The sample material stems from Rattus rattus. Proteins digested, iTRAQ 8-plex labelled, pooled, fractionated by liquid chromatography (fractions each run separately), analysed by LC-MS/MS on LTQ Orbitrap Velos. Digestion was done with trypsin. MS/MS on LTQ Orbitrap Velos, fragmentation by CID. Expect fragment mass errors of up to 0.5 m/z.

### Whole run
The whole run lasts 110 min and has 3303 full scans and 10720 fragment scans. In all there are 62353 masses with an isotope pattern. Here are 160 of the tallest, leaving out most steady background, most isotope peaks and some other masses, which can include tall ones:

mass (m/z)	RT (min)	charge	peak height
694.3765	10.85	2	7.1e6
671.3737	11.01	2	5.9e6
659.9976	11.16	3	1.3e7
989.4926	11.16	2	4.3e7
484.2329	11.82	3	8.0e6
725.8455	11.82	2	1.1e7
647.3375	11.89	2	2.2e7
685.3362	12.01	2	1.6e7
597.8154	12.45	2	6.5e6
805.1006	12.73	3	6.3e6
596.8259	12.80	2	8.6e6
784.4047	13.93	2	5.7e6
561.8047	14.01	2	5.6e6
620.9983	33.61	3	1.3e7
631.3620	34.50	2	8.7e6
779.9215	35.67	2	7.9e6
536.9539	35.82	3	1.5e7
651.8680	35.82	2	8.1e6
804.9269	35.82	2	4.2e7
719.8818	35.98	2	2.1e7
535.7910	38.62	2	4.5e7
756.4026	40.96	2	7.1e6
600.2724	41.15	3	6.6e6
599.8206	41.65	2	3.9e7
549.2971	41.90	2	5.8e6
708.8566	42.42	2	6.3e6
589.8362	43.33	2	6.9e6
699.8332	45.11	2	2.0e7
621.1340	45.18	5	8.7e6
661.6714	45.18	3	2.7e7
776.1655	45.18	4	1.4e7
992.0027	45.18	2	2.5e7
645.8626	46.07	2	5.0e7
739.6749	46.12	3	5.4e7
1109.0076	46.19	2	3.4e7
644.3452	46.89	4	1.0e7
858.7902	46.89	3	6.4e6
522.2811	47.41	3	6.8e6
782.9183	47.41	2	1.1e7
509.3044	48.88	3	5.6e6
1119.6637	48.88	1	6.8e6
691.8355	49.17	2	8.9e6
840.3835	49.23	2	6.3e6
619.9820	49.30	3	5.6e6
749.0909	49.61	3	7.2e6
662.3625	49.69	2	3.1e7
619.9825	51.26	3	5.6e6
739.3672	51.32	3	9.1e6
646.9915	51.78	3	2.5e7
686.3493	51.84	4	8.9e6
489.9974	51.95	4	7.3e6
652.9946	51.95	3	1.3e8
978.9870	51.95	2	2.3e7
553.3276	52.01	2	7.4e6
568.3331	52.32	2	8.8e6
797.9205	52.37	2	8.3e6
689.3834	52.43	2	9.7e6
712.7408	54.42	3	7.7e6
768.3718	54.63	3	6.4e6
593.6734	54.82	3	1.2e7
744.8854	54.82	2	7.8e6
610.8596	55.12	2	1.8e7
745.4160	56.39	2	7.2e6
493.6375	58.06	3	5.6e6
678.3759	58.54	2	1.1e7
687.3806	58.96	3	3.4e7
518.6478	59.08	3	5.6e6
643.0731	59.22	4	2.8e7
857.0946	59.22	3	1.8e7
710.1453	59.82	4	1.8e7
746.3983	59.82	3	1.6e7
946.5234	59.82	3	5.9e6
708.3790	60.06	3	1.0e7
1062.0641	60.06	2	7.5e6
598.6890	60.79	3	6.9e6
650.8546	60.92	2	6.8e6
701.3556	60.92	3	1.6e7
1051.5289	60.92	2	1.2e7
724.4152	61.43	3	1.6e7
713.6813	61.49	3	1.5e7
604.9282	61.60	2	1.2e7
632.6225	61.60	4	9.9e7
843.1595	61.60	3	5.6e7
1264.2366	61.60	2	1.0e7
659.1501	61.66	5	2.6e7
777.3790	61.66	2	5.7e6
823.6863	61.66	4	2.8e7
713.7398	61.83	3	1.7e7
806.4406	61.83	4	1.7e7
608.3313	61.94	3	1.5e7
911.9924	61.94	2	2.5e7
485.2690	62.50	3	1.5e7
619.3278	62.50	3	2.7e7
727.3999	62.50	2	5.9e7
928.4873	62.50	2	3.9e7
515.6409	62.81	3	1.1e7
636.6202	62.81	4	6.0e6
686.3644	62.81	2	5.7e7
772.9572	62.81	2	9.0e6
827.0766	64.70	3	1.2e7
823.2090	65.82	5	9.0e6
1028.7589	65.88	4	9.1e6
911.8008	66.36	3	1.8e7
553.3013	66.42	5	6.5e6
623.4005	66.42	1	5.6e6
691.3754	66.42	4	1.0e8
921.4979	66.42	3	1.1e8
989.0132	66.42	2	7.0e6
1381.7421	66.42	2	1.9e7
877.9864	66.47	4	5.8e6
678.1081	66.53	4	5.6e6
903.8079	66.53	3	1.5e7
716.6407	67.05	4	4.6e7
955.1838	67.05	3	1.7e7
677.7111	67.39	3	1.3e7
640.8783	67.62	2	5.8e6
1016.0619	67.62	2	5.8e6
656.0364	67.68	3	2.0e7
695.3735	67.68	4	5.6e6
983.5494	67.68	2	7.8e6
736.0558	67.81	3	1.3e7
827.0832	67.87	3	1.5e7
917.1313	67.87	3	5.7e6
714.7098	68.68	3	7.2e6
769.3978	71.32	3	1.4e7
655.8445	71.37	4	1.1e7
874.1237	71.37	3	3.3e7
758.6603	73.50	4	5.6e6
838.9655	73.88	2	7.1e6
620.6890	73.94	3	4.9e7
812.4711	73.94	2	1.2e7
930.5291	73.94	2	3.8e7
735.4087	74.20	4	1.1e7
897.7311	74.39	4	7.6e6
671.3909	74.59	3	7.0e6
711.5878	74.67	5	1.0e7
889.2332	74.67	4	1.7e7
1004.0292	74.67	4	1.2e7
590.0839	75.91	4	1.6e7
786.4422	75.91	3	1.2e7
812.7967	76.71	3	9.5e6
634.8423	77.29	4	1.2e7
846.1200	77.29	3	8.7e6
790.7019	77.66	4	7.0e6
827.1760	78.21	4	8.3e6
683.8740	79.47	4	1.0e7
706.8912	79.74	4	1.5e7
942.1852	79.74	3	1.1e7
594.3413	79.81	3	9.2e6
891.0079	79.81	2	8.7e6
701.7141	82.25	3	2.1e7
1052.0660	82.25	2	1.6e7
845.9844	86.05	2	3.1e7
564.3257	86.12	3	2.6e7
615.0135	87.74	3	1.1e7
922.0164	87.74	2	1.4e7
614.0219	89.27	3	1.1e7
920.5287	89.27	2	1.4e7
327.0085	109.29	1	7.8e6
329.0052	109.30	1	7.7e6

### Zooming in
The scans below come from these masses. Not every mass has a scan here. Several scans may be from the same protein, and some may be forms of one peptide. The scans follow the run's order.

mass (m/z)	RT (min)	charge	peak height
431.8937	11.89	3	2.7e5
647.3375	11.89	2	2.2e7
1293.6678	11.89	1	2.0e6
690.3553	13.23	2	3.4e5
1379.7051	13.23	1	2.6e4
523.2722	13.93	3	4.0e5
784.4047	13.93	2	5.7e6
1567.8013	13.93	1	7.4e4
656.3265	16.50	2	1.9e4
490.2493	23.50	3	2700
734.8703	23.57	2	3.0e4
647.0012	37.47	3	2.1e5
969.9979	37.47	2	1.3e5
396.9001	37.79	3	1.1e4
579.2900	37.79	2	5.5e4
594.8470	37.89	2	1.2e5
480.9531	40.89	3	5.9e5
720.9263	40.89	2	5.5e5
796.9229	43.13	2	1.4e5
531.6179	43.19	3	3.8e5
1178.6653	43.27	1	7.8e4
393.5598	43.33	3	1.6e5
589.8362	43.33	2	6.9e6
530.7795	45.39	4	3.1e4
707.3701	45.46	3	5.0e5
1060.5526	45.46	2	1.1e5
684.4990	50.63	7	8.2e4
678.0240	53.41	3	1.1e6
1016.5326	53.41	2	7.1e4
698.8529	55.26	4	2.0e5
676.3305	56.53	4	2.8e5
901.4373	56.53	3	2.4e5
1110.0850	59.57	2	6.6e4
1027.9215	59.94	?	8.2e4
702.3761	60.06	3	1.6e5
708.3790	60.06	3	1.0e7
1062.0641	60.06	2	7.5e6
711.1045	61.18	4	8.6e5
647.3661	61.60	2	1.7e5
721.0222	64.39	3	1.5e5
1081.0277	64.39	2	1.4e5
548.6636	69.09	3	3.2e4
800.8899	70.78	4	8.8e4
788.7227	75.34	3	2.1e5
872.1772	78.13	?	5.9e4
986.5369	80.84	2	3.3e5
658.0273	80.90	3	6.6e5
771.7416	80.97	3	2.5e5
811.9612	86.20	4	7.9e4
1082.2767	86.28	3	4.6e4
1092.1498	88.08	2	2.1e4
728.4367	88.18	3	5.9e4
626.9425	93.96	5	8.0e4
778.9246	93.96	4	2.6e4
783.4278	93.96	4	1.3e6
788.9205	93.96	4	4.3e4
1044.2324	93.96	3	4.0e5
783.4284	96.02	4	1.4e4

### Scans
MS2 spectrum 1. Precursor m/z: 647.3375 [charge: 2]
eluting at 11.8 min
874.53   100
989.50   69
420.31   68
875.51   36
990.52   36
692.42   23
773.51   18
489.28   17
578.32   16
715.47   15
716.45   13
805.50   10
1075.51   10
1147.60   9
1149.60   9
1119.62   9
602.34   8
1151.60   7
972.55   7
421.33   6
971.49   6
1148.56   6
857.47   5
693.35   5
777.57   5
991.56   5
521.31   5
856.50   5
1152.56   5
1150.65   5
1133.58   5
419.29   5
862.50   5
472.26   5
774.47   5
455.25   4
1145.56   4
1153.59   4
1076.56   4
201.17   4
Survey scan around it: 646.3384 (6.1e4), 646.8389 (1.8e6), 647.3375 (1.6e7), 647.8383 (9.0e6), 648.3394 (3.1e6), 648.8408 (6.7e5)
Identified fragments:
m/z 489.28: y4
m/z 602.34: y5
m/z 716.45: y6
m/z 773.51: y7
m/z 874.53: y8
m/z 420.31: b1
m/z 521.31: b2
m/z 578.32: b3
m/z 692.42: b4
m/z 805.50: b5
m/z 862.50: b6
m/z 1119.62: b8
m/z 472.26: y4-NH3
m/z 856.50: y8-H2O
m/z 857.47: y8-NH3
m/z 972.55: b7-H2O
m/z 777.57: a5
m/z 421.33: b1 isotope
m/z 693.35: b4 isotope
m/z 774.47: y7 isotope
m/z 875.51: y8 isotope
Hits:
- (+304.21)-DTGNIGQER, confident, 99%

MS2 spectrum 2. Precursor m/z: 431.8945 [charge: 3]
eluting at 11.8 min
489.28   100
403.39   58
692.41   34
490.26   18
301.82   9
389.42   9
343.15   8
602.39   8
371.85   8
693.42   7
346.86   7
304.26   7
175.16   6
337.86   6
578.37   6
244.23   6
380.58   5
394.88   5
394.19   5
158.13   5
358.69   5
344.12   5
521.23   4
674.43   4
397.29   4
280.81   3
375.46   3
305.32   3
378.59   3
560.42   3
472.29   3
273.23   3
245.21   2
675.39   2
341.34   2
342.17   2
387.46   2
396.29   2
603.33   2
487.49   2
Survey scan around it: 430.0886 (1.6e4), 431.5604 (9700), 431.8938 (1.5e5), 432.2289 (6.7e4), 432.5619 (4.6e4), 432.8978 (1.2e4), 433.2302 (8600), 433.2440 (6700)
Same neutral mass as scan 1, in a different charge state and at about the same time. Shared peaks include that scan's b3, b4, y4 and y5.
Identified fragments:
m/z 175.16: y1
m/z 304.26: y2
m/z 489.28: y4
m/z 602.39: y5
m/z 301.82: y5^2+
m/z 578.37: b3
m/z 692.41: b4
m/z 403.39: b5^2+
m/z 158.13: y1-NH3
m/z 674.43: b4-H2O
m/z 490.26: y4 isotope
m/z 603.33: y5 isotope
m/z 693.42: b4 isotope
Hits:
- (+304.21)-DTGNIGQER, confident, 99%

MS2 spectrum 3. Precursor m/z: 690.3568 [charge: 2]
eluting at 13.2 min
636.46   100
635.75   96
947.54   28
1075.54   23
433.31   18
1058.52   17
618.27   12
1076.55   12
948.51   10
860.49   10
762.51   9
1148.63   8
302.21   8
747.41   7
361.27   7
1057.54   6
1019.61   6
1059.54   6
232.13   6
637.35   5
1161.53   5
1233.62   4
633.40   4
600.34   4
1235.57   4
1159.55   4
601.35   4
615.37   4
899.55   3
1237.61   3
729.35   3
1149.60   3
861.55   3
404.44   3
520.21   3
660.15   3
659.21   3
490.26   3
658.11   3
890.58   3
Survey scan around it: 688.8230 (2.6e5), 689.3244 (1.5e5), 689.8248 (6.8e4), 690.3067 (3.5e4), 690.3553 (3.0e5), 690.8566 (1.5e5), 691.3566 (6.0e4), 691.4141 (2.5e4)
Identified fragments:
m/z 232.13: y2
m/z 361.27: y3
m/z 490.26: y4
m/z 618.27: y5
m/z 747.41: y6
m/z 860.49: y7
m/z 947.54: y8
m/z 433.31: b1
m/z 633.40: b3
m/z 762.51: b4
m/z 890.58: b5
m/z 1019.61: b6
m/z 1148.63: b7
m/z 600.34: y5-H2O
m/z 729.35: y6-H2O
m/z 615.37: b3-H2O
m/z 861.55: y7 isotope
m/z 948.51: y8 isotope
m/z 1149.60: b7 isotope
Hits:
- (+304.21)-QSLEQEEGR, confident, 99%

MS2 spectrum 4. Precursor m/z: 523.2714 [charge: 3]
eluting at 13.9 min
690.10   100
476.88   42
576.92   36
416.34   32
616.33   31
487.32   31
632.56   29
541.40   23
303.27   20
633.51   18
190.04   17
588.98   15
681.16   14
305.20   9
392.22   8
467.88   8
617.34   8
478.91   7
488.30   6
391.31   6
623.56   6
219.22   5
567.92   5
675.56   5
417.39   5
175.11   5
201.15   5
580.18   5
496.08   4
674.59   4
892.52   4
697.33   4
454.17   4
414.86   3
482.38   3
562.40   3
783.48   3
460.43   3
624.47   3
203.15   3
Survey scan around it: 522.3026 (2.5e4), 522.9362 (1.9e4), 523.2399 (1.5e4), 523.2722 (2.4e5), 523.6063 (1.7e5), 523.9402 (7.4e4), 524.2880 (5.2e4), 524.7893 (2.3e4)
Identified fragments:
m/z 175.11: y1
m/z 303.27: y2
m/z 416.34: y3
m/z 487.32: y4
m/z 616.33: y5
m/z 588.98: y7^2+
m/z 632.56: y8^2+
m/z 690.10: y9^2+
m/z 190.04: b1
m/z 305.20: b2
m/z 392.22: b3
m/z 476.88: b5^2+
m/z 541.40: b6^2+
m/z 576.92: b7^2+
m/z 697.33: b9^2+
m/z 681.16: y9-H2O^2+
m/z 467.88: b5-H2O^2+
m/z 567.92: b7-H2O^2+
m/z 417.39: y3 isotope
m/z 488.30: y4 isotope
m/z 617.34: y5 isotope
Hits:
- (+42.01)-M(+15.99)DSQK(+304.21)EALQR, confident, 99%

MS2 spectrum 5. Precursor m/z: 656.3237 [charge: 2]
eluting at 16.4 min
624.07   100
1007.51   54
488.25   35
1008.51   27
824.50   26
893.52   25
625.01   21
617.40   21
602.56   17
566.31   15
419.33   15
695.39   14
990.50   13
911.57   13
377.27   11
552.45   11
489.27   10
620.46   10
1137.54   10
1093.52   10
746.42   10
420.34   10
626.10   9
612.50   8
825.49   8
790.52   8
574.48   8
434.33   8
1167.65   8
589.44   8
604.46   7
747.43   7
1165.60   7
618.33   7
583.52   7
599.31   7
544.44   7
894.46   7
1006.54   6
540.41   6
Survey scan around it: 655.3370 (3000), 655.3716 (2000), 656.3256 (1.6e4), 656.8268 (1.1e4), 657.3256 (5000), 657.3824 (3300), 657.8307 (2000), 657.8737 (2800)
Identified fragments:
m/z 488.25: y4
m/z 617.40: y5
m/z 746.42: y6
m/z 893.52: y7
m/z 419.33: b1
m/z 566.31: b2
m/z 695.39: b3
m/z 824.50: b4
m/z 911.57: b5
m/z 1137.54: b7
m/z 599.31: y5-H2O
m/z 990.50: b6-H2O
m/z 489.27: y4 isotope
m/z 618.33: y5 isotope
m/z 825.49: b4 isotope
Hits:
- (+304.21)-NFEESPER, confident, 99%

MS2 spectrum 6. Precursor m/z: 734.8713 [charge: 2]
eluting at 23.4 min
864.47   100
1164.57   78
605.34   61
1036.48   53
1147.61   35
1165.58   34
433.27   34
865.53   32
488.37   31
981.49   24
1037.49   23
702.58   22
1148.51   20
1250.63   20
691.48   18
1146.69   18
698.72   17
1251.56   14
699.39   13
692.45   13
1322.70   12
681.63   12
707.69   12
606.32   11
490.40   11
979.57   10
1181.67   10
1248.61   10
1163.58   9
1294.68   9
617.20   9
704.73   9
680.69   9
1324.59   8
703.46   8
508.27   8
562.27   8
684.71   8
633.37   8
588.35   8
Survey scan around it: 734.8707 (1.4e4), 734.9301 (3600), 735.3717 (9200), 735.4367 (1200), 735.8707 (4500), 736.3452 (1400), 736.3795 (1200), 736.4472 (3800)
Identified fragments:
m/z 488.37: y4
m/z 864.47: y7
m/z 979.57: y8
m/z 1036.48: y9
m/z 433.27: b1
m/z 605.34: b3
m/z 981.49: b6
m/z 1181.67: b8
m/z 1294.68: b9
m/z 588.35: b3-NH3
m/z 1163.58: b8-H2O
m/z 1164.57: b8-NH3
m/z 490.40: b2 or y8^2+
m/z 606.32: b3 isotope
m/z 865.53: y7 isotope
m/z 1037.49: y9 isotope
m/z 1165.58: b8-NH3 isotope
Hits:
- (+304.21)-QGDSC(+57.02)ESIIR, confident, 99%

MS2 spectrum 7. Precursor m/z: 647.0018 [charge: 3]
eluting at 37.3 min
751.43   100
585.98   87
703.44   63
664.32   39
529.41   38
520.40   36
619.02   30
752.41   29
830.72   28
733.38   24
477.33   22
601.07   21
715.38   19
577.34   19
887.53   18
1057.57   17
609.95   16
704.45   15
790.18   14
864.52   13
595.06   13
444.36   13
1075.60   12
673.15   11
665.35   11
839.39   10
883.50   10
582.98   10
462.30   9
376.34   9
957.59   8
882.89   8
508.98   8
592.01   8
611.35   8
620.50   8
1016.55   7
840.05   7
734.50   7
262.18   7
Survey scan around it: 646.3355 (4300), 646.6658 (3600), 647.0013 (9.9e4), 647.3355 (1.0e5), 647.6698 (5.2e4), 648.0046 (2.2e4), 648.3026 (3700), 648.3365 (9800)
Identified fragments:
m/z 262.18: y2
m/z 462.30: y4
m/z 577.34: y5
m/z 664.32: y6
m/z 751.43: y7
m/z 864.52: y8
m/z 619.02: y12^2+
m/z 376.34: b1
m/z 477.33: b2
m/z 703.44: b4
m/z 887.53: b6
m/z 1075.60: b8
m/z 595.06: b9^2+
m/z 790.18: b13^2+
m/z 839.39: b14^2+
m/z 882.89: b15^2+
m/z 733.38: y7-H2O
m/z 609.95: y12-H2O^2+
m/z 1057.57: b8-H2O
m/z 529.41: b8-H2O^2+
m/z 585.98: b9-H2O^2+
m/z 673.15: b11-H2O^2+
m/z 830.72: b14-H2O^2+
m/z 444.36: y4-H2O or b6^2+
m/z 665.35: y6 isotope
m/z 704.45: b4 isotope
m/z 734.50: y7-H2O isotope
m/z 752.41: y7 isotope
Hits:
- (+304.21)-ATPEPSSTLSSDTVSR, confident, 99%

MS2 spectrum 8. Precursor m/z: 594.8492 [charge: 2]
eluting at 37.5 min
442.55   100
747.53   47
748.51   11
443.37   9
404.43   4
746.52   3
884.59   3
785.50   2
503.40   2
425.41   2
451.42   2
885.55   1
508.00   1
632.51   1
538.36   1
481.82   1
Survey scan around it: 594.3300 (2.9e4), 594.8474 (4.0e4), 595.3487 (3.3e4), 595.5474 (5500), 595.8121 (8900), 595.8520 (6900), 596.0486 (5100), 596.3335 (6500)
Identified fragments:
m/z 442.55: y4
m/z 785.50: y7
m/z 404.43: b1
m/z 503.40: b2
m/z 632.51: b3
m/z 747.53: b4
m/z 884.59: b6-NH3
m/z 443.37: y4 isotope
m/z 748.51: b4 isotope
m/z 885.55: b6-NH3 isotope
Hits:
- (+304.21)-VVEDPGIR, confident, 98%

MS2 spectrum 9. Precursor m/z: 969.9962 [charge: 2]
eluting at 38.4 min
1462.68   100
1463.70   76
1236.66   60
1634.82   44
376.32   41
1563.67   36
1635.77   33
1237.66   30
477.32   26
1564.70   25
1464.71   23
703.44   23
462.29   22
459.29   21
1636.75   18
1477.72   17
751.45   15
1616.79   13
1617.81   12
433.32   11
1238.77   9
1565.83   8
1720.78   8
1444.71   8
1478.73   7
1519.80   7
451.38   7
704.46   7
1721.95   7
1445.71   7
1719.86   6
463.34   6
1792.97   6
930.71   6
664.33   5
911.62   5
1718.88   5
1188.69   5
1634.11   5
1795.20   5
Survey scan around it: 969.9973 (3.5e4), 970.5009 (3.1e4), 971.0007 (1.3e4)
Same neutral mass as scan 7, at another charge. Recurring here: scan 7's b1, b2, b4, y4, y6 and y7.
Identified fragments:
m/z 462.29: y4
m/z 664.33: y6
m/z 751.45: y7
m/z 1236.66: y12
m/z 1462.68: y14
m/z 1563.67: y15
m/z 376.32: b1
m/z 477.32: b2
m/z 703.44: b4
m/z 1188.69: b9
m/z 1477.72: b12
m/z 1444.71: y14-H2O
m/z 459.29: b2-H2O
m/z 463.34: y4 isotope
m/z 704.46: b4 isotope
m/z 1237.66: y12 isotope
m/z 1463.70: y14 isotope
m/z 1478.73: b12 isotope
m/z 1564.70: y15 isotope
Hits:
- (+304.21)-ATPEPSSTLSSDTVSR, fairly confident, 90%

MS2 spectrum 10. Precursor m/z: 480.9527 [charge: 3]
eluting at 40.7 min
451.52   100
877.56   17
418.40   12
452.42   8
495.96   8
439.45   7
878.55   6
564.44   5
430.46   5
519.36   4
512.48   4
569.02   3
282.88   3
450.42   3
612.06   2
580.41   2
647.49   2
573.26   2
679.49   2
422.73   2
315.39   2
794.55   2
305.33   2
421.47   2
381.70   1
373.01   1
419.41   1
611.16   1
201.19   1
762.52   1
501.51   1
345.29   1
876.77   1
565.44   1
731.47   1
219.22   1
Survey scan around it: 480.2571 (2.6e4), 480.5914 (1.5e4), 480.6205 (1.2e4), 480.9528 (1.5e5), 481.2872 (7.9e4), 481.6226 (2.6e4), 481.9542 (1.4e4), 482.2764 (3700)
Identified fragments:
m/z 451.52: y1
m/z 564.44: y2
m/z 282.88: y2^2+
m/z 679.49: y3
m/z 794.55: y4
m/z 512.48: y6^2+
m/z 418.40: b1
m/z 519.36: b2
m/z 647.49: b3
m/z 762.52: b4
m/z 877.56: b5
m/z 439.45: b5^2+
m/z 495.96: b6^2+
m/z 430.46: b5-H2O^2+
m/z 419.41: b1 isotope
m/z 452.42: y1 isotope
m/z 565.44: y2 isotope
m/z 878.55: b5 isotope
Hits:
- (+304.21)-LTQDDIK(+304.21), leaning, 65%
- (+304.21)-LTNEDIK(+304.21), doubtful, 35%
More than one peptide fits the precursor and some of the fragments.

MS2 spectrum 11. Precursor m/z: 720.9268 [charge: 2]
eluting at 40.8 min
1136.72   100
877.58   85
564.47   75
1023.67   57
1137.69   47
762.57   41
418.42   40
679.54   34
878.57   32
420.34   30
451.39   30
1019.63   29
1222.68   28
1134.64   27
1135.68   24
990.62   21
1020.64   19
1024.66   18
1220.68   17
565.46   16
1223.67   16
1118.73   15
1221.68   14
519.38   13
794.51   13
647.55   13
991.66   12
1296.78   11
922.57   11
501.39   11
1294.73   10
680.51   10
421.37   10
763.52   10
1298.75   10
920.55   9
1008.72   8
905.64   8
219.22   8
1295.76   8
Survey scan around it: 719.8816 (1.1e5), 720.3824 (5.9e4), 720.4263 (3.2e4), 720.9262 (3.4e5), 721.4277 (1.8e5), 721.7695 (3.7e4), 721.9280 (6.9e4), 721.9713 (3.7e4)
Identified fragments:
m/z 451.39: y1
m/z 564.47: y2
m/z 679.54: y3
m/z 794.51: y4
m/z 922.57: y5
m/z 1023.67: y6
m/z 418.42: b1
m/z 519.38: b2
m/z 647.55: b3
m/z 762.57: b4
m/z 877.58: b5
m/z 990.62: b6
m/z 905.64: y5-NH3
m/z 501.39: b2-H2O
m/z 565.46: y2 isotope
m/z 680.51: y3 isotope
m/z 763.52: b4 isotope
m/z 878.57: b5 isotope
m/z 991.66: b6 isotope
m/z 1024.66: y6 isotope
Hits:
- (+304.21)-LTQDDIK(+304.21), fairly confident, 95%

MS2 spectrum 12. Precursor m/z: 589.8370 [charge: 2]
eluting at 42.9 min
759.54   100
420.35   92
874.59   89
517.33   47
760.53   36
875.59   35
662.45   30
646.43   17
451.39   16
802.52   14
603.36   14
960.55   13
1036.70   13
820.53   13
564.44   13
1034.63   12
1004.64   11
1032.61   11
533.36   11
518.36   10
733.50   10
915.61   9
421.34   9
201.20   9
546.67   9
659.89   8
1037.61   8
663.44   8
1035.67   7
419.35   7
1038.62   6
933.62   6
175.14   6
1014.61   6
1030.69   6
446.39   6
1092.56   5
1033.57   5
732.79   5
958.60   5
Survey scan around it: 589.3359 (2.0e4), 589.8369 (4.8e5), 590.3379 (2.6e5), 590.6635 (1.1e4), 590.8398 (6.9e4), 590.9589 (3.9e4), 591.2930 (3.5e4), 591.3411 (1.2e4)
Identified fragments:
m/z 175.14: y1
m/z 446.39: y4
m/z 517.33: y5
m/z 646.43: y6
m/z 759.54: y7
m/z 420.35: b1
m/z 533.36: b2
m/z 662.45: b3
m/z 733.50: b4
m/z 820.53: b5
m/z 933.62: b6
m/z 1004.64: b7
m/z 802.52: b5-H2O
m/z 915.61: b6-H2O
m/z 421.34: b1 isotope
m/z 518.36: y5 isotope
m/z 663.44: b3 isotope
m/z 760.53: y7 isotope
Hits:
- (+304.21)-DLEASIAR, confident, 99%

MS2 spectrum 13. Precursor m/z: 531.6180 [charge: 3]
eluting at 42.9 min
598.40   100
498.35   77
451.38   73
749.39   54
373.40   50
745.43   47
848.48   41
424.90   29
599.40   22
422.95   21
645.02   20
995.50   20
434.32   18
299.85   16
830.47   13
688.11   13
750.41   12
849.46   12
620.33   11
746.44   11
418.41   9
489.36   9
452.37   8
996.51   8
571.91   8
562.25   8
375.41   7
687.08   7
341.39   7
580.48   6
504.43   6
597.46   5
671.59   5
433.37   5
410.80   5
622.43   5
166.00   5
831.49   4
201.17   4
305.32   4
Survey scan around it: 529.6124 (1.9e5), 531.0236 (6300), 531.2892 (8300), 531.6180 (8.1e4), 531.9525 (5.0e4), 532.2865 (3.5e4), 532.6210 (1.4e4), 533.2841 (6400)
Identified fragments:
m/z 451.38: y1
m/z 598.40: y2
m/z 299.85: y2^2+
m/z 745.43: y3
m/z 373.40: y3^2+
m/z 422.95: y4^2+
m/z 434.32: b1
m/z 620.33: b3
m/z 749.39: b4
m/z 375.41: b4^2+
m/z 848.48: b5
m/z 424.90: b5^2+
m/z 995.50: b6
m/z 498.35: b6^2+
m/z 433.37: y1-H2O
m/z 830.47: b5-H2O
m/z 489.36: b6-H2O^2+
m/z 452.37: y1 isotope
m/z 599.40: y2 isotope
m/z 746.44: y3 isotope
m/z 750.41: b4 isotope
m/z 831.49: b5-H2O isotope
m/z 849.46: b5 isotope
m/z 996.51: b6 isotope
Hits:
- (+304.21)-EGEEVM(+15.99)FK(+304.21), confident, 99%

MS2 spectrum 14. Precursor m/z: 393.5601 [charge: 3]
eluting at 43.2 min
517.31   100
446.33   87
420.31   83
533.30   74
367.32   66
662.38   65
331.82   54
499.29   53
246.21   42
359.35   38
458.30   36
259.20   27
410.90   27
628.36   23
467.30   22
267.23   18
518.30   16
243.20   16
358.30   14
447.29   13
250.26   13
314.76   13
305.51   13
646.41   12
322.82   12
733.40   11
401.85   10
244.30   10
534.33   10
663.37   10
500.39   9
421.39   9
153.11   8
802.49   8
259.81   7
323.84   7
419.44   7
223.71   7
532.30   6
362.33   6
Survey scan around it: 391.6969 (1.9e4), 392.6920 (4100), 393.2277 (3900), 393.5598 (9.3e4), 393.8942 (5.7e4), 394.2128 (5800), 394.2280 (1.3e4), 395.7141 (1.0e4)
Same neutral mass as scan 12, in a different charge state and at about the same time. Shared peaks include that scan's b1, b2, b3, b4, y4, y5 and y6.
Identified fragments:
m/z 246.21: y2
m/z 359.35: y3
m/z 446.33: y4
m/z 223.71: y4^2+
m/z 517.31: y5
m/z 259.20: y5^2+
m/z 646.41: y6
m/z 420.31: b1
m/z 533.30: b2
m/z 267.23: b2^2+
m/z 662.38: b3
m/z 733.40: b4
m/z 367.32: b4^2+
m/z 410.90: b5^2+
m/z 467.30: b6^2+
m/z 250.26: y5-H2O^2+
m/z 628.36: y6-H2O
m/z 314.76: y6-H2O^2+
m/z 358.30: b4-H2O^2+
m/z 802.49: b5-H2O
m/z 401.85: b5-H2O^2+
m/z 458.30: b6-H2O^2+
m/z 421.39: b1 isotope
m/z 447.29: y4 isotope
m/z 518.30: y5 isotope
m/z 534.33: b2 isotope
m/z 663.37: b3 isotope
Hits:
- (+304.21)-DLEASIAR, confident, 99%

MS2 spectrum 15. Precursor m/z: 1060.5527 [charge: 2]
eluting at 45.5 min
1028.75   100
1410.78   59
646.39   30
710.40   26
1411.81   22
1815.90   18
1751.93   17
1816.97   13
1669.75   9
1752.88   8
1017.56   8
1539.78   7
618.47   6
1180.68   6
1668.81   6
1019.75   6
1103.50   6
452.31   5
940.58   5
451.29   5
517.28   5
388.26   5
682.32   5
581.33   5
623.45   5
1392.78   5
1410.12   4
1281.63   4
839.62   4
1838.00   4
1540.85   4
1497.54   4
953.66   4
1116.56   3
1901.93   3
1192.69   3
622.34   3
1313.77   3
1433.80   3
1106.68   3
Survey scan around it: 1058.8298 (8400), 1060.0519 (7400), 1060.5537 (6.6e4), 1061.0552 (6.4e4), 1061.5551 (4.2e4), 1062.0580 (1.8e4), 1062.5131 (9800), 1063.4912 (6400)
Identified fragments:
m/z 451.29: y1
m/z 623.45: y3
m/z 839.62: y5
m/z 940.58: y6
m/z 1103.50: y7
m/z 1313.77: y9
m/z 1410.78: y10
m/z 1539.78: y11
m/z 1668.81: y12
m/z 452.31: b1
m/z 581.33: b2
m/z 710.40: b3
m/z 1017.56: b6
m/z 1180.68: b7
m/z 1281.63: b8
m/z 1669.75: b12
m/z 1392.78: y10-H2O
m/z 682.32: a3
m/z 1411.81: y10 isotope
m/z 1540.85: y11 isotope
Hits:
- (+304.21)-M(+15.99)EEPPIYTSETAK(+304.21), confident, 99%

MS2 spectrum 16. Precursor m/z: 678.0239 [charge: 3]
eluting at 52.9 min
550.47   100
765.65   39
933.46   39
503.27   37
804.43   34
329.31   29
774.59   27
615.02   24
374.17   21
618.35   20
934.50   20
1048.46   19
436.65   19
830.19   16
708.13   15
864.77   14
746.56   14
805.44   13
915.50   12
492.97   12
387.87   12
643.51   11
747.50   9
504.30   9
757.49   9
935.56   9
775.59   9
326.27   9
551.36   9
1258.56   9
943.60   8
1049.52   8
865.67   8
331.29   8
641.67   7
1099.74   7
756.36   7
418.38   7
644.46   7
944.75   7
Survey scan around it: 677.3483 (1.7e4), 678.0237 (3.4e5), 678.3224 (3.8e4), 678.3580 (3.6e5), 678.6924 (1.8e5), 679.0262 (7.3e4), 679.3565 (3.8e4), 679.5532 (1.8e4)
Identified fragments:
m/z 503.27: y4
m/z 618.35: y5
m/z 804.43: y7
m/z 933.46: y8
m/z 1048.46: y9
m/z 1258.56: y11
m/z 418.38: b1
m/z 331.29: b3^2+
m/z 774.59: b4
m/z 387.87: b4^2+
m/z 436.65: b5^2+
m/z 492.97: b6^2+
m/z 1099.74: b7
m/z 550.47: b7^2+
m/z 615.02: b8^2+
m/z 708.13: b10^2+
m/z 765.65: b11^2+
m/z 830.19: b12^2+
m/z 756.36: b11-H2O^2+
m/z 746.56: a4
m/z 374.17: y3 or y6^2+
m/z 643.51: b3-H2O or b9^2+
m/z 504.30: y4 isotope
m/z 775.59: b4 isotope
m/z 805.44: y7 isotope
m/z 934.50: y8 isotope
m/z 1049.52: y9 isotope
Hits:
- (+304.21)-LRSIPLDEGEDEAQR, confident, 99%

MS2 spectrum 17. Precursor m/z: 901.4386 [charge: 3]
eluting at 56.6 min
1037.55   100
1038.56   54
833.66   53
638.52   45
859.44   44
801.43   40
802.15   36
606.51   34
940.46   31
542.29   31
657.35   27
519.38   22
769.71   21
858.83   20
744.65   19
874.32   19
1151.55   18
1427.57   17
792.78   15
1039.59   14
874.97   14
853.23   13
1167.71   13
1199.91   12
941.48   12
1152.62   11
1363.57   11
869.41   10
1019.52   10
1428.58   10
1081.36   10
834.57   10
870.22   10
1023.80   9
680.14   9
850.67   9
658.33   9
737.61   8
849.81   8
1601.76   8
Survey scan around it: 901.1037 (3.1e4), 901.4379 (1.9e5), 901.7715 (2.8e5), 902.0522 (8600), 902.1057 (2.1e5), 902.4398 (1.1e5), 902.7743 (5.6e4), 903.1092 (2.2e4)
Identified fragments:
m/z 542.29: y4
m/z 657.35: y5
m/z 940.46: y8
m/z 1037.55: y9
m/z 519.38: y9^2+
m/z 1151.55: y10
m/z 1427.57: y12
m/z 853.23: y14^2+
m/z 737.61: b1
m/z 638.52: b5^2+
m/z 833.66: b8^2+
m/z 1023.80: b12^2+
m/z 1081.36: b13^2+
m/z 1019.52: y9-H2O
m/z 658.33: y5 isotope
m/z 941.48: y8 isotope
m/z 1038.56: y9 isotope
m/z 1152.62: y10 isotope
m/z 1428.58: y12 isotope
Hits:
- (+304.21)-K(+304.21)M(+15.99)LYDM(+15.99)ENPPADDYFGR, confident, 99%

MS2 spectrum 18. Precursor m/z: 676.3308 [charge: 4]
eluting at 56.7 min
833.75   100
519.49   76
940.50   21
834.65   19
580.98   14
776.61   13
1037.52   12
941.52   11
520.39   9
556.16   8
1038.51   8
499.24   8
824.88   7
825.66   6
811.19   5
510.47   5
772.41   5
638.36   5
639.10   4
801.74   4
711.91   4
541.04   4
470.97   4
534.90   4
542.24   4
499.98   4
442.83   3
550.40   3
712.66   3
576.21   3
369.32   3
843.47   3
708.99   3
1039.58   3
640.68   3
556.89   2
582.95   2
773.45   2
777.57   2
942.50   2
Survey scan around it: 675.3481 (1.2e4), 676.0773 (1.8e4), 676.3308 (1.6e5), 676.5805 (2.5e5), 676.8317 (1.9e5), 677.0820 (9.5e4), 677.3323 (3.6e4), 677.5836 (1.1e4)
Same neutral mass as scan 17, at another charge and at about the same time. Shared peaks include scan 17's b8^2+, y8, y9 and y9^2+.
Identified fragments:
m/z 772.41: y6
m/z 843.47: y7
m/z 940.50: y8
m/z 470.97: y8^2+
m/z 1037.52: y9
m/z 519.49: y9^2+
m/z 369.32: b1^2+
m/z 580.98: b4^2+
m/z 776.61: b7^2+
m/z 833.75: b8^2+
m/z 773.45: y6 isotope
m/z 941.52: y8 isotope
m/z 1038.51: y9 isotope
Hits:
- (+304.21)-K(+304.21)M(+15.99)LYDM(+15.99)ENPPADDYFGR, confident, 99%

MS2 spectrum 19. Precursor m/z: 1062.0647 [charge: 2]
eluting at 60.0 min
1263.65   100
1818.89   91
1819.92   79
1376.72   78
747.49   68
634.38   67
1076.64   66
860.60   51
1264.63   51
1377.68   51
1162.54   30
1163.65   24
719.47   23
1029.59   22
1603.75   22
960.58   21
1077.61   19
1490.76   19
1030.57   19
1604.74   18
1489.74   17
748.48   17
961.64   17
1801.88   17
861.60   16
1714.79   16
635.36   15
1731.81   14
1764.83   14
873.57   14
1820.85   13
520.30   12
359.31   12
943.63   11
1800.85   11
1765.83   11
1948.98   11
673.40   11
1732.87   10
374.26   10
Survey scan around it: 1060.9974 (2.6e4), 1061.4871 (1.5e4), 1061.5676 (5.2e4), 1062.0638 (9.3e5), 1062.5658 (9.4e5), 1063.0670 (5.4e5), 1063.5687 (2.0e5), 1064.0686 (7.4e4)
Identified fragments:
m/z 359.31: y3
m/z 673.40: y6
m/z 873.57: y8
m/z 960.58: y9
m/z 1162.54: y11
m/z 1263.65: y12
m/z 1376.72: y13
m/z 1489.74: y14
m/z 1603.75: y15
m/z 1731.81: y16
m/z 520.30: b2
m/z 634.38: b3
m/z 747.49: b4
m/z 860.60: b5
m/z 961.64: b6
m/z 1076.64: b7
m/z 1764.83: b14
m/z 1948.98: b16
m/z 1029.59: y10-H2O
m/z 943.63: b6-H2O
m/z 1818.89: b15-NH3
m/z 719.47: a4
m/z 635.36: b3 isotope
m/z 748.48: b4 isotope
m/z 861.60: b5 isotope
m/z 1077.61: b7 isotope
m/z 1264.63: y12 isotope
m/z 1377.68: y13 isotope
m/z 1490.76: y14 isotope
m/z 1604.74: y15 isotope
m/z 1732.87: y16 isotope
m/z 1765.83: b14 isotope
m/z 1819.92: b15-NH3 isotope
Hits:
- (+304.21)-SQNIITDSSSLNAEAIR, confident, 99%

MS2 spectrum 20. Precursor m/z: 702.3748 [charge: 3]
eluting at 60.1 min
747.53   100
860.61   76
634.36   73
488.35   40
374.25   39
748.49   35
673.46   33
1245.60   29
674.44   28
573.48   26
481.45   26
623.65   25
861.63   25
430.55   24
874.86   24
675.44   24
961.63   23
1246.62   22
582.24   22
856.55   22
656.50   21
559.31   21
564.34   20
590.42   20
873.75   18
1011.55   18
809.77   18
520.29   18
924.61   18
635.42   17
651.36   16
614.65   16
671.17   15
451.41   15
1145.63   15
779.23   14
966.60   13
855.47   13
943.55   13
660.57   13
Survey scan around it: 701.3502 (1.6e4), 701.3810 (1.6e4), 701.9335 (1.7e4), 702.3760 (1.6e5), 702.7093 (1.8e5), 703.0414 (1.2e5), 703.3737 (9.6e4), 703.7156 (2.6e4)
Identified fragments:
m/z 488.35: y4
m/z 559.31: y5
m/z 673.46: y6
m/z 855.47: y8
m/z 1245.60: y12
m/z 623.65: y12^2+
m/z 520.29: b2
m/z 634.36: b3
m/z 747.53: b4
m/z 374.25: b4^2+
m/z 860.61: b5
m/z 961.63: b6
m/z 481.45: b6^2+
m/z 582.24: b8^2+
m/z 660.57: b10^2+
m/z 809.77: b13^2+
m/z 1011.55: y10-H2O
m/z 943.55: b6-H2O
m/z 1145.63: b8-H2O
m/z 651.36: b10-H2O^2+
m/z 635.42: b3 isotope
m/z 748.49: b4 isotope
m/z 861.63: b5 isotope
m/z 1246.62: y12 isotope
Hits:
- (+304.21)-SQNIITDSSS(-18.01)LNAEAIR, doubtful, 35%
- (+304.21)-SQNIITDS(-18.01)SSLNAEAIR, doubtful, 20%
- (+304.21)-SQNIITD(-18.01)SSSLNAEAIR, doubtful, 15%
- (+304.21)-SQNIITDSS(-18.01)SLNAEAIR, doubtful, 15%
- something else, doubtful, 15%
The site of the modification is ambiguous.

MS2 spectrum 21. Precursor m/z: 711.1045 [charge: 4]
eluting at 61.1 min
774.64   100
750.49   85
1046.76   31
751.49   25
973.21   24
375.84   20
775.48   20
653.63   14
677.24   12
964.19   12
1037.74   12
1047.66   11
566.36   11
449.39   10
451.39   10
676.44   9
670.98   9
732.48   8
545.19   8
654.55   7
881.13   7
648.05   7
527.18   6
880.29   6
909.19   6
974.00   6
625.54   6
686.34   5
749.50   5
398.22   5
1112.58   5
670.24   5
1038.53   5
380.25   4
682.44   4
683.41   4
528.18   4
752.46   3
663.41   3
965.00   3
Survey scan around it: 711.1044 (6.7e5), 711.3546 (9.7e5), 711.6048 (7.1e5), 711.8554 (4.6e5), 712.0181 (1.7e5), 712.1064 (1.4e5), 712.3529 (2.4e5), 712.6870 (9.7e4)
Identified fragments: none made
Hits: no reliable match

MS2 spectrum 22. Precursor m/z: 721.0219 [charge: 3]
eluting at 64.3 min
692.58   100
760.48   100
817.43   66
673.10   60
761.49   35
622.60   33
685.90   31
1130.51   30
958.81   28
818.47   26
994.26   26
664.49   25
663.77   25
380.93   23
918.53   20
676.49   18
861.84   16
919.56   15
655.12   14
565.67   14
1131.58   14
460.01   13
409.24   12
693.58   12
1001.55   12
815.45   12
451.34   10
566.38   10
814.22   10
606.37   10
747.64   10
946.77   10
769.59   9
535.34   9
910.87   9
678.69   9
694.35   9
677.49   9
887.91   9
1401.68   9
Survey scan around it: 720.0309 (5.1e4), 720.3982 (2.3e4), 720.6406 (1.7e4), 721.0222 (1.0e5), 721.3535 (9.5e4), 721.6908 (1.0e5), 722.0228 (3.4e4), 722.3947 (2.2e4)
Identified fragments:
m/z 535.34: y5
m/z 606.37: y6
m/z 760.48: y8
m/z 380.93: y8^2+
m/z 817.43: y9
m/z 409.24: y9^2+
m/z 918.53: y10
m/z 460.01: y10^2+
m/z 815.45: b4
m/z 1001.55: b6
m/z 1130.51: b7
m/z 622.60: b8^2+
m/z 673.10: b9^2+
m/z 1401.68: b10
m/z 814.22: b13^2+
m/z 887.91: b14^2+
m/z 958.81: b16^2+
m/z 994.26: b17^2+
m/z 692.58: b10-H2O^2+
m/z 769.59: b12-H2O^2+
m/z 761.49: y8 isotope
m/z 818.47: y9 isotope
m/z 919.56: y10 isotope
m/z 1131.58: b7 isotope
Hits:
- (+304.21)-FYEAGEELTGPGAM(+15.99)AAAR, confident, 99%

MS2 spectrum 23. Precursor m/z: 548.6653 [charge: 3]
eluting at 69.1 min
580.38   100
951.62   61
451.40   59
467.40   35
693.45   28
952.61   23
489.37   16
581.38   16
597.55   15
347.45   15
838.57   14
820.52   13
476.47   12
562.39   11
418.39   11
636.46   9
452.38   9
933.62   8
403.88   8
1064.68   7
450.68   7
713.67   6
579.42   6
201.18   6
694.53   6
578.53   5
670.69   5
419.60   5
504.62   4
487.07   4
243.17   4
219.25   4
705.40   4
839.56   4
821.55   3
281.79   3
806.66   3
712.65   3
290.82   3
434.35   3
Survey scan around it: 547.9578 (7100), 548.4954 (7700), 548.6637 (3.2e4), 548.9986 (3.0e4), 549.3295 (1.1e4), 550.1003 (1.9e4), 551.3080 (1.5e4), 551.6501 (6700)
Identified fragments:
m/z 451.40: y1
m/z 580.38: y2
m/z 290.82: y2^2+
m/z 693.45: y3
m/z 347.45: y3^2+
m/z 806.66: y4
m/z 403.88: y4^2+
m/z 578.53: y7^2+
m/z 418.39: b1
m/z 489.37: b2
m/z 636.46: b3
m/z 838.57: b5
m/z 951.62: b6
m/z 476.47: b6^2+
m/z 1064.68: b7
m/z 597.55: b8^2+
m/z 434.35: y1-NH3
m/z 562.39: y2-H2O
m/z 820.52: b5-H2O
m/z 933.62: b6-H2O
m/z 467.40: b6-H2O^2+
m/z 452.38: y1 isotope
m/z 581.38: y2 isotope
m/z 694.53: y3 isotope
m/z 821.55: b5-H2O isotope
m/z 839.56: b5 isotope
m/z 952.61: b6 isotope
Hits:
- (+304.21)-LAFN(+0.98)SLLEK(+304.21), fairly confident, 95%

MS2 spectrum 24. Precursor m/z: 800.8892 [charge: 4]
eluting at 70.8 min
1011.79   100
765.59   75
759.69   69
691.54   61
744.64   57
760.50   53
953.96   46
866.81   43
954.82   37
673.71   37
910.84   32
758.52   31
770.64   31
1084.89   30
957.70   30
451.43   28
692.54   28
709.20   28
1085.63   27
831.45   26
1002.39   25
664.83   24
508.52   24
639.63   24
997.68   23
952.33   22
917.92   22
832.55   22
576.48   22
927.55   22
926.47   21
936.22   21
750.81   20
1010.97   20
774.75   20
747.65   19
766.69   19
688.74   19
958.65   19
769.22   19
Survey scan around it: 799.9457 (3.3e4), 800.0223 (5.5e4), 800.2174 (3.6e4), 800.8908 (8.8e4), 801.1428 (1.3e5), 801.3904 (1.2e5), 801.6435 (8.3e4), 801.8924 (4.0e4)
Identified fragments: none made
Hits: no confident match

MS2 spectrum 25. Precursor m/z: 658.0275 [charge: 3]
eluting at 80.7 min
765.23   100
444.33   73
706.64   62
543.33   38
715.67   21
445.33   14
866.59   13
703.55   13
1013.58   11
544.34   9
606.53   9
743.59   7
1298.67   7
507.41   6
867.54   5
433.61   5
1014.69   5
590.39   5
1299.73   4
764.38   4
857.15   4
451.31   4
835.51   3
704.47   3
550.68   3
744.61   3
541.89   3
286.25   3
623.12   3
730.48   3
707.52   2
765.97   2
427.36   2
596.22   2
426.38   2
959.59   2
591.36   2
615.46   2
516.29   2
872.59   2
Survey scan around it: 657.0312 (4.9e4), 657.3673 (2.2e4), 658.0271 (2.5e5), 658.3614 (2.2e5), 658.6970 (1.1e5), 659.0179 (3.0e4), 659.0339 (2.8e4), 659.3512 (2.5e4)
Identified fragments:
m/z 444.33: y4
m/z 543.33: y5
m/z 743.59: y7
m/z 872.59: y8
m/z 959.59: y9
m/z 590.39: b3
m/z 703.55: b4
m/z 866.59: b5
m/z 1013.58: b6
m/z 715.67: b10^2+
m/z 765.23: b11^2+
m/z 426.38: y4-H2O
m/z 427.36: y4-NH3
m/z 541.89: b7-H2O^2+
m/z 606.53: b8-H2O^2+
m/z 1298.67: b9-H2O
m/z 706.64: b10-H2O^2+
m/z 445.33: y4 isotope
m/z 544.34: y5 isotope
m/z 591.36: b3 isotope
m/z 704.47: b4 isotope
m/z 744.61: y7 isotope
m/z 867.54: b5 isotope
m/z 1014.69: b6 isotope
m/z 1299.73: b9-H2O isotope
Hits:
- (+304.21)-DAVLYFSESLVPTAR, confident, 99%

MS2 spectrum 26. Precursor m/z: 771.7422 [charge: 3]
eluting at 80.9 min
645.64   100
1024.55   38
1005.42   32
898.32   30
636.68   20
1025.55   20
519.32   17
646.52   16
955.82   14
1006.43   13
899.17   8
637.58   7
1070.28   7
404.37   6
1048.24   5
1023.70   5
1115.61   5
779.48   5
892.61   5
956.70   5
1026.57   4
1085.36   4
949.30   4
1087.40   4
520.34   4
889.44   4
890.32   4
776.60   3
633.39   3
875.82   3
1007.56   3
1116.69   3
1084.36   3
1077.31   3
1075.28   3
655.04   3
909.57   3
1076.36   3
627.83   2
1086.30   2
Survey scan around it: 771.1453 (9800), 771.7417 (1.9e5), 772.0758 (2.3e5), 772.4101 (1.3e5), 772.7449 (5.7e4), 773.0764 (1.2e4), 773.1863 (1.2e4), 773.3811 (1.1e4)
Identified fragments:
m/z 779.48: y6
m/z 892.61: y7
m/z 645.64: y10^2+
m/z 776.60: y12^2+
m/z 898.32: y14^2+
m/z 955.82: y15^2+
m/z 404.37: b1
m/z 519.32: b2
m/z 633.39: b3
m/z 909.57: b5
m/z 1024.55: b6
m/z 655.04: b8^2+
m/z 1005.42: b14^2+
m/z 1070.28: b15^2+
m/z 520.34: b2 isotope
m/z 1025.55: b6 isotope
Hits:
- (+304.21)-VDNEFDQRLLNTFLER, confident, 99%

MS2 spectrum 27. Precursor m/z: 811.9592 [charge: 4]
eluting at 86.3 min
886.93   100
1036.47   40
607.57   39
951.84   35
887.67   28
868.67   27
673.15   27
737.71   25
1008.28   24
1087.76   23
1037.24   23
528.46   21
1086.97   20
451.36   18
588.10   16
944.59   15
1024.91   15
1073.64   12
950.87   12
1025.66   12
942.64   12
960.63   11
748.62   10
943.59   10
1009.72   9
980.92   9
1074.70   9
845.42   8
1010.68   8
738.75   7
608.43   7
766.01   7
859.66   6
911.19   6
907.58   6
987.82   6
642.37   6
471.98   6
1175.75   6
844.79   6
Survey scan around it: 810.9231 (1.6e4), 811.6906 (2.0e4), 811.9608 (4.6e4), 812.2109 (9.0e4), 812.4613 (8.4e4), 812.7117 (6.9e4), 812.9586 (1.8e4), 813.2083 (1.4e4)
Identified fragments:
m/z 451.36: y1
m/z 748.62: y4
m/z 886.93: y13^2+
m/z 1036.47: y16^2+
m/z 1086.97: y17^2+
m/z 859.66: b6
m/z 960.63: b7
m/z 1073.64: b8
m/z 588.10: b9^2+
m/z 673.15: b11^2+
m/z 737.71: b12^2+
m/z 1074.70: b8 isotope
Hits:
- (+304.21)-PGVTEATITGLEPGTEYTIYVIALK(+304.21), fairly confident, 90%

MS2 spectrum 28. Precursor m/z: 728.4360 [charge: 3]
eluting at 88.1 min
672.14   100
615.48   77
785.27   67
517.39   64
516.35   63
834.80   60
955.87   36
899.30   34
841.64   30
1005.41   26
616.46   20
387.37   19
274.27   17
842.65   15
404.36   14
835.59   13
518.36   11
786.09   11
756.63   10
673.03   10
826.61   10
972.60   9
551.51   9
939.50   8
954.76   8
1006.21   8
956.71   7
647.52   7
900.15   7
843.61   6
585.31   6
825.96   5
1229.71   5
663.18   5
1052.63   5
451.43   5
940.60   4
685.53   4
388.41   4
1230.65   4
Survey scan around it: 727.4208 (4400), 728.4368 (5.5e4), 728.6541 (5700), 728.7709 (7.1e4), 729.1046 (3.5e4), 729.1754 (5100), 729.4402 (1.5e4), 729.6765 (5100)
Identified fragments:
m/z 274.27: y2
m/z 387.37: y3
m/z 516.35: y4
m/z 615.48: y5
m/z 841.64: y7
m/z 954.76: y8
m/z 404.36: b1
m/z 517.39: b2
m/z 685.53: b4
m/z 756.63: b5
m/z 843.61: b6
m/z 972.60: b7
m/z 551.51: b8^2+
m/z 1229.71: b9
m/z 672.14: b10^2+
m/z 785.27: b12^2+
m/z 834.80: b13^2+
m/z 899.30: b14^2+
m/z 955.87: b15^2+
m/z 1005.41: b16^2+
m/z 663.18: b10-H2O^2+
m/z 388.41: y3 isotope
m/z 518.36: b2 isotope
m/z 616.46: y5 isotope
m/z 842.65: y7 isotope
m/z 1230.65: b9 isotope
Hits:
- (+304.21)-VIPAASEEQLLLVELVR, confident, 99%

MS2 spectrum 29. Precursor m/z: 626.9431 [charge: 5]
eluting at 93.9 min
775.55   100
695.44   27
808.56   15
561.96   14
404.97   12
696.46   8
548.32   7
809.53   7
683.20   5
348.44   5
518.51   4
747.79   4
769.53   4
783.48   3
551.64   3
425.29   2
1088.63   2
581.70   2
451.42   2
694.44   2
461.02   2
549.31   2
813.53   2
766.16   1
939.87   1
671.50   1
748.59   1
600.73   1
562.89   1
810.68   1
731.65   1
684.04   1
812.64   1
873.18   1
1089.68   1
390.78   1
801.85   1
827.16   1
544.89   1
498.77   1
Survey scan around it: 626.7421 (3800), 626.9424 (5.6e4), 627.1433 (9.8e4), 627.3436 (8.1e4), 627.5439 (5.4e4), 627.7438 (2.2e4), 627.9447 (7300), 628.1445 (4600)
Identified fragments:
m/z 425.29: y4^2+
m/z 518.51: y6^2+
m/z 561.96: y7^2+
m/z 683.20: y9^2+
m/z 747.79: y10^2+
m/z 551.64: y12^3+
m/z 548.32: b2
m/z 695.44: b3
m/z 348.44: b3^2+
m/z 808.56: b4
m/z 404.97: b4^2+
m/z 549.31: b2 isotope
m/z 696.46: b3 isotope
m/z 809.53: b4 isotope
Hits:
- (+304.21)-ENFIPTIVNFSAEEISDAIREK(+304.21), confident, 99%

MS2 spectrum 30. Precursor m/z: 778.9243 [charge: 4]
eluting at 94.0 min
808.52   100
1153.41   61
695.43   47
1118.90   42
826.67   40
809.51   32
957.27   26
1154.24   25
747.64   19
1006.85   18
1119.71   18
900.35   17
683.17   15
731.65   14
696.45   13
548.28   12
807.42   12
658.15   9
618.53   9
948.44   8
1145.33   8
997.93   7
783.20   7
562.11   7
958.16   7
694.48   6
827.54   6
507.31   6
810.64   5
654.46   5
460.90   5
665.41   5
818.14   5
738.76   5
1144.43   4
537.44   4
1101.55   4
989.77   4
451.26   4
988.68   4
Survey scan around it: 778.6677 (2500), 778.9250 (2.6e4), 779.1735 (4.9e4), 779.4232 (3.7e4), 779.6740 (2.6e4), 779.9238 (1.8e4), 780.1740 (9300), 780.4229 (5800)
Identified fragments: none made
Hits: no peptide assigned

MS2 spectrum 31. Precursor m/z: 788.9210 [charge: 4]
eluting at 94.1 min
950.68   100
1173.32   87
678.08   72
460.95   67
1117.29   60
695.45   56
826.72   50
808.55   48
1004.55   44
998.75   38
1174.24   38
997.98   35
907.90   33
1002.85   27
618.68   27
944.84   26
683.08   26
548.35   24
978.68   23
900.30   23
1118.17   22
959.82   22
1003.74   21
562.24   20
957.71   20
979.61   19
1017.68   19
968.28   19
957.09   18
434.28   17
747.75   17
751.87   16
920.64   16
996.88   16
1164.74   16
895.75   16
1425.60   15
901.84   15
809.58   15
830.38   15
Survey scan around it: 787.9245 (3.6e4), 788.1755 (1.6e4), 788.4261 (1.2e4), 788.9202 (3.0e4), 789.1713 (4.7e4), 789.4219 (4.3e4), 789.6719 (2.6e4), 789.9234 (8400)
Identified fragments: none made
Hits: none found

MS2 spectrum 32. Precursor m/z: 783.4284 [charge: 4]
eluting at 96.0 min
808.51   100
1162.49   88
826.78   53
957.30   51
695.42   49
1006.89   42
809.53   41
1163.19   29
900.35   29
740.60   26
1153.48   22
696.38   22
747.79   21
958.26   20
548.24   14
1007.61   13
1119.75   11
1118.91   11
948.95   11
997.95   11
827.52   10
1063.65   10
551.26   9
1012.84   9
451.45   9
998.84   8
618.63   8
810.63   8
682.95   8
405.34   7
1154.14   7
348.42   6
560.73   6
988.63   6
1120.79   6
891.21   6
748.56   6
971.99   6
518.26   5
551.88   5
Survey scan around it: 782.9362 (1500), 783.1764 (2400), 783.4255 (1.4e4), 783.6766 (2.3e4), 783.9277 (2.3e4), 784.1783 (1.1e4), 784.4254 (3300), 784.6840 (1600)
The same neutral mass as scan 29, in a different charge state, but 2 min later. Recurring here: scan 29's b2, b3, b3^2+, b4, y6^2+, y9^2+ and y10^2+.
Identified fragments:
m/z 451.45: y1
m/z 518.26: y6^2+
m/z 618.63: y8^2+
m/z 682.95: y9^2+
m/z 747.79: y10^2+
m/z 826.78: y12^2+
m/z 900.35: y13^2+
m/z 957.30: y14^2+
m/z 1006.89: y15^2+
m/z 1162.49: y18^2+
m/z 548.24: b2
m/z 695.42: b3
m/z 348.42: b3^2+
m/z 808.51: b4
m/z 1119.75: b7
m/z 740.60: b10^2+
m/z 891.21: y13-H2O^2+
m/z 988.63: b6-H2O
m/z 696.38: b3 isotope
m/z 809.53: b4 isotope
m/z 1120.79: b7 isotope
Hits:
- (+304.21)-ENFIPTIVNFSAEEISDAIREK(+304.21), confident, 99%

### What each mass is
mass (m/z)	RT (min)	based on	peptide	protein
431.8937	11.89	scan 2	(+304.21)-DTGNIGQER	Sptbn1
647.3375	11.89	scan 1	(+304.21)-DTGNIGQER	Sptbn1
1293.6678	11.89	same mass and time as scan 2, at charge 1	(+304.21)-DTGNIGQER	Sptbn1
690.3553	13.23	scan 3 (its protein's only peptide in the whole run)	(+304.21)-QSLEQEEGR	Acin1 (rests on one peptide)
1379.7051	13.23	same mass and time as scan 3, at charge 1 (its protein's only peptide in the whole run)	(+304.21)-QSLEQEEGR	Acin1 (rests on one peptide)
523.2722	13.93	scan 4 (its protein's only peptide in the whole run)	(+42.01)-M(+15.99)DSQK(+304.21)EALQR	Fsd1l (rests on one peptide)
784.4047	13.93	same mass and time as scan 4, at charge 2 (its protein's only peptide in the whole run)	(+42.01)-M(+15.99)DSQK(+304.21)EALQR	Fsd1l (rests on one peptide)
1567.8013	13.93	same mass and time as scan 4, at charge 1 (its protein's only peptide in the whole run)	(+42.01)-M(+15.99)DSQK(+304.21)EALQR	Fsd1l (rests on one peptide)
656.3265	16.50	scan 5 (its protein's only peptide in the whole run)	(+304.21)-NFEESPER	Lin54 (rests on one peptide)
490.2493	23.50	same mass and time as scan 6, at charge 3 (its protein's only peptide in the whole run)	(+304.21)-QGDSC(+57.02)ESIIR	Lars1 (rests on one peptide)
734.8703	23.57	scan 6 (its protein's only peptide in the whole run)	(+304.21)-QGDSC(+57.02)ESIIR	Lars1 (rests on one peptide)
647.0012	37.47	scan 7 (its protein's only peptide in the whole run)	(+304.21)-ATPEPSSTLSSDTVSR	Coro1a (rests on one peptide)
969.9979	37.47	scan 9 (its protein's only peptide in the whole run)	(+304.21)-ATPEPSSTLSSDTVSR	Coro1a (rests on one peptide)
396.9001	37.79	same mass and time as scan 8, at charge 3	(+304.21)-VVEDPGIR	Gcn1
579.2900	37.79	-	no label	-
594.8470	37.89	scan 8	(+304.21)-VVEDPGIR	Gcn1
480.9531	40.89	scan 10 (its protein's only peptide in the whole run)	(+304.21)-LTQDDIK(+304.21) (uncertain)	Trmt6, if the peptide is right (rests on one peptide)
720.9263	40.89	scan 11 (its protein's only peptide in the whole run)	(+304.21)-LTQDDIK(+304.21)	Trmt6 (rests on one peptide)
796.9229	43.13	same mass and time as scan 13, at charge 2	(+304.21)-EGEEVM(+15.99)FK(+304.21)	Dync1h1
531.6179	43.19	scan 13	(+304.21)-EGEEVM(+15.99)FK(+304.21)	Dync1h1
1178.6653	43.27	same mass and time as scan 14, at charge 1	(+304.21)-DLEASIAR	Dync1h1
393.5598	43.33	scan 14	(+304.21)-DLEASIAR	Dync1h1
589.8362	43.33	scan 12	(+304.21)-DLEASIAR	Dync1h1
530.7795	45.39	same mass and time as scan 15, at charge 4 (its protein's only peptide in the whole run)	(+304.21)-M(+15.99)EEPPIYTSETAK(+304.21)	Cfap36 (rests on one peptide)
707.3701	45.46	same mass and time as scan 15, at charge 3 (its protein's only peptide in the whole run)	(+304.21)-M(+15.99)EEPPIYTSETAK(+304.21)	Cfap36 (rests on one peptide)
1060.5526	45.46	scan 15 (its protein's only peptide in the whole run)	(+304.21)-M(+15.99)EEPPIYTSETAK(+304.21)	Cfap36 (rests on one peptide)
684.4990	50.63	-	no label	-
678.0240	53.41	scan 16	(+304.21)-LRSIPLDEGEDEAQR	a variant or close relative of Dync1h1
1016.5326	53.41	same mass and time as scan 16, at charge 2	(+304.21)-LRSIPLDEGEDEAQR	a variant or close relative of Dync1h1
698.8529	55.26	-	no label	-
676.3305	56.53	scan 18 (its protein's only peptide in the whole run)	(+304.21)-K(+304.21)M(+15.99)LYDM(+15.99)ENPPADDYFGR	Lpp (rests on one peptide)
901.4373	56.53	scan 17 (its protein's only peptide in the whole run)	(+304.21)-K(+304.21)M(+15.99)LYDM(+15.99)ENPPADDYFGR	Lpp (rests on one peptide)
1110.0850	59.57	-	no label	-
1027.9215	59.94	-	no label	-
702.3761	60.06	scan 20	(+304.21)-SQNIITDSSS(-18.01)LNAEAIR (site uncertain)	Sptbn1
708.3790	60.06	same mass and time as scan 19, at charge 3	(+304.21)-SQNIITDSSSLNAEAIR	Sptbn1
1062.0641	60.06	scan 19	(+304.21)-SQNIITDSSSLNAEAIR	Sptbn1
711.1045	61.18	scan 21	no label	-
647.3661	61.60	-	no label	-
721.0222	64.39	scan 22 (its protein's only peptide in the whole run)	(+304.21)-FYEAGEELTGPGAM(+15.99)AAAR	Fbrs (rests on one peptide)
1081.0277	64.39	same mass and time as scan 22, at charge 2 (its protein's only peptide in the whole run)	(+304.21)-FYEAGEELTGPGAM(+15.99)AAAR	Fbrs (rests on one peptide)
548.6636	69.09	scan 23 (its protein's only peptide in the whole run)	(+304.21)-LAFN(+0.98)SLLEK(+304.21)	Prpf40a (rests on one peptide)
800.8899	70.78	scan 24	no label	-
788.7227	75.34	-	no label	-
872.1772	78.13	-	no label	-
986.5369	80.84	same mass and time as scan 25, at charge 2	(+304.21)-DAVLYFSESLVPTAR	Gcn1
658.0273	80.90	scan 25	(+304.21)-DAVLYFSESLVPTAR	Gcn1
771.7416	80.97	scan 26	(+304.21)-VDNEFDQRLLNTFLER	Dync1h1
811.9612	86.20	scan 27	(+304.21)-PGVTEATITGLEPGTEYTIYVIALK(+304.21)	Fn1
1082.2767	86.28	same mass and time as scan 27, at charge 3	(+304.21)-PGVTEATITGLEPGTEYTIYVIALK(+304.21)	Fn1
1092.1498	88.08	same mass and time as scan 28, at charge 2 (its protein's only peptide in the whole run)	(+304.21)-VIPAASEEQLLLVELVR	Dop1a (rests on one peptide)
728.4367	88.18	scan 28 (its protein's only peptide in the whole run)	(+304.21)-VIPAASEEQLLLVELVR	Dop1a (rests on one peptide)
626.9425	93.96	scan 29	(+304.21)-ENFIPTIVNFSAEEISDAIREK(+304.21)	Dync1h1
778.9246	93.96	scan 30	no label	-
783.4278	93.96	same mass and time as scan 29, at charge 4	(+304.21)-ENFIPTIVNFSAEEISDAIREK(+304.21)	Dync1h1
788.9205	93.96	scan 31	no label	-
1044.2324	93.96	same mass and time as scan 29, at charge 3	(+304.21)-ENFIPTIVNFSAEEISDAIREK(+304.21)	Dync1h1
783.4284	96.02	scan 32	(+304.21)-ENFIPTIVNFSAEEISDAIREK(+304.21)	Dync1h1

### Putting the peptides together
- Scans 1, 2, 19 and 20: 2 peptides of Spectrin beta chain (Sptbn1, A6JQC5, Rattus norvegicus). These scans cover residues 1548-1564 and 1746-1754 of its 2363 residues.
- Scans 8 and 25: 2 peptides of Stalled ribosome sensor GCN1 (Gcn1, F1LRI5, Rattus norvegicus). These scans cover residues 1997-2011 and 2394-2401 of its 2671 residues.
- Scans 12, 13, 14, 16, 26, 29 and 32: 5 peptides of Cytoplasmic dynein 1 heavy chain 1 (Dync1h1, P38650, Rattus norvegicus) or of its close relatives.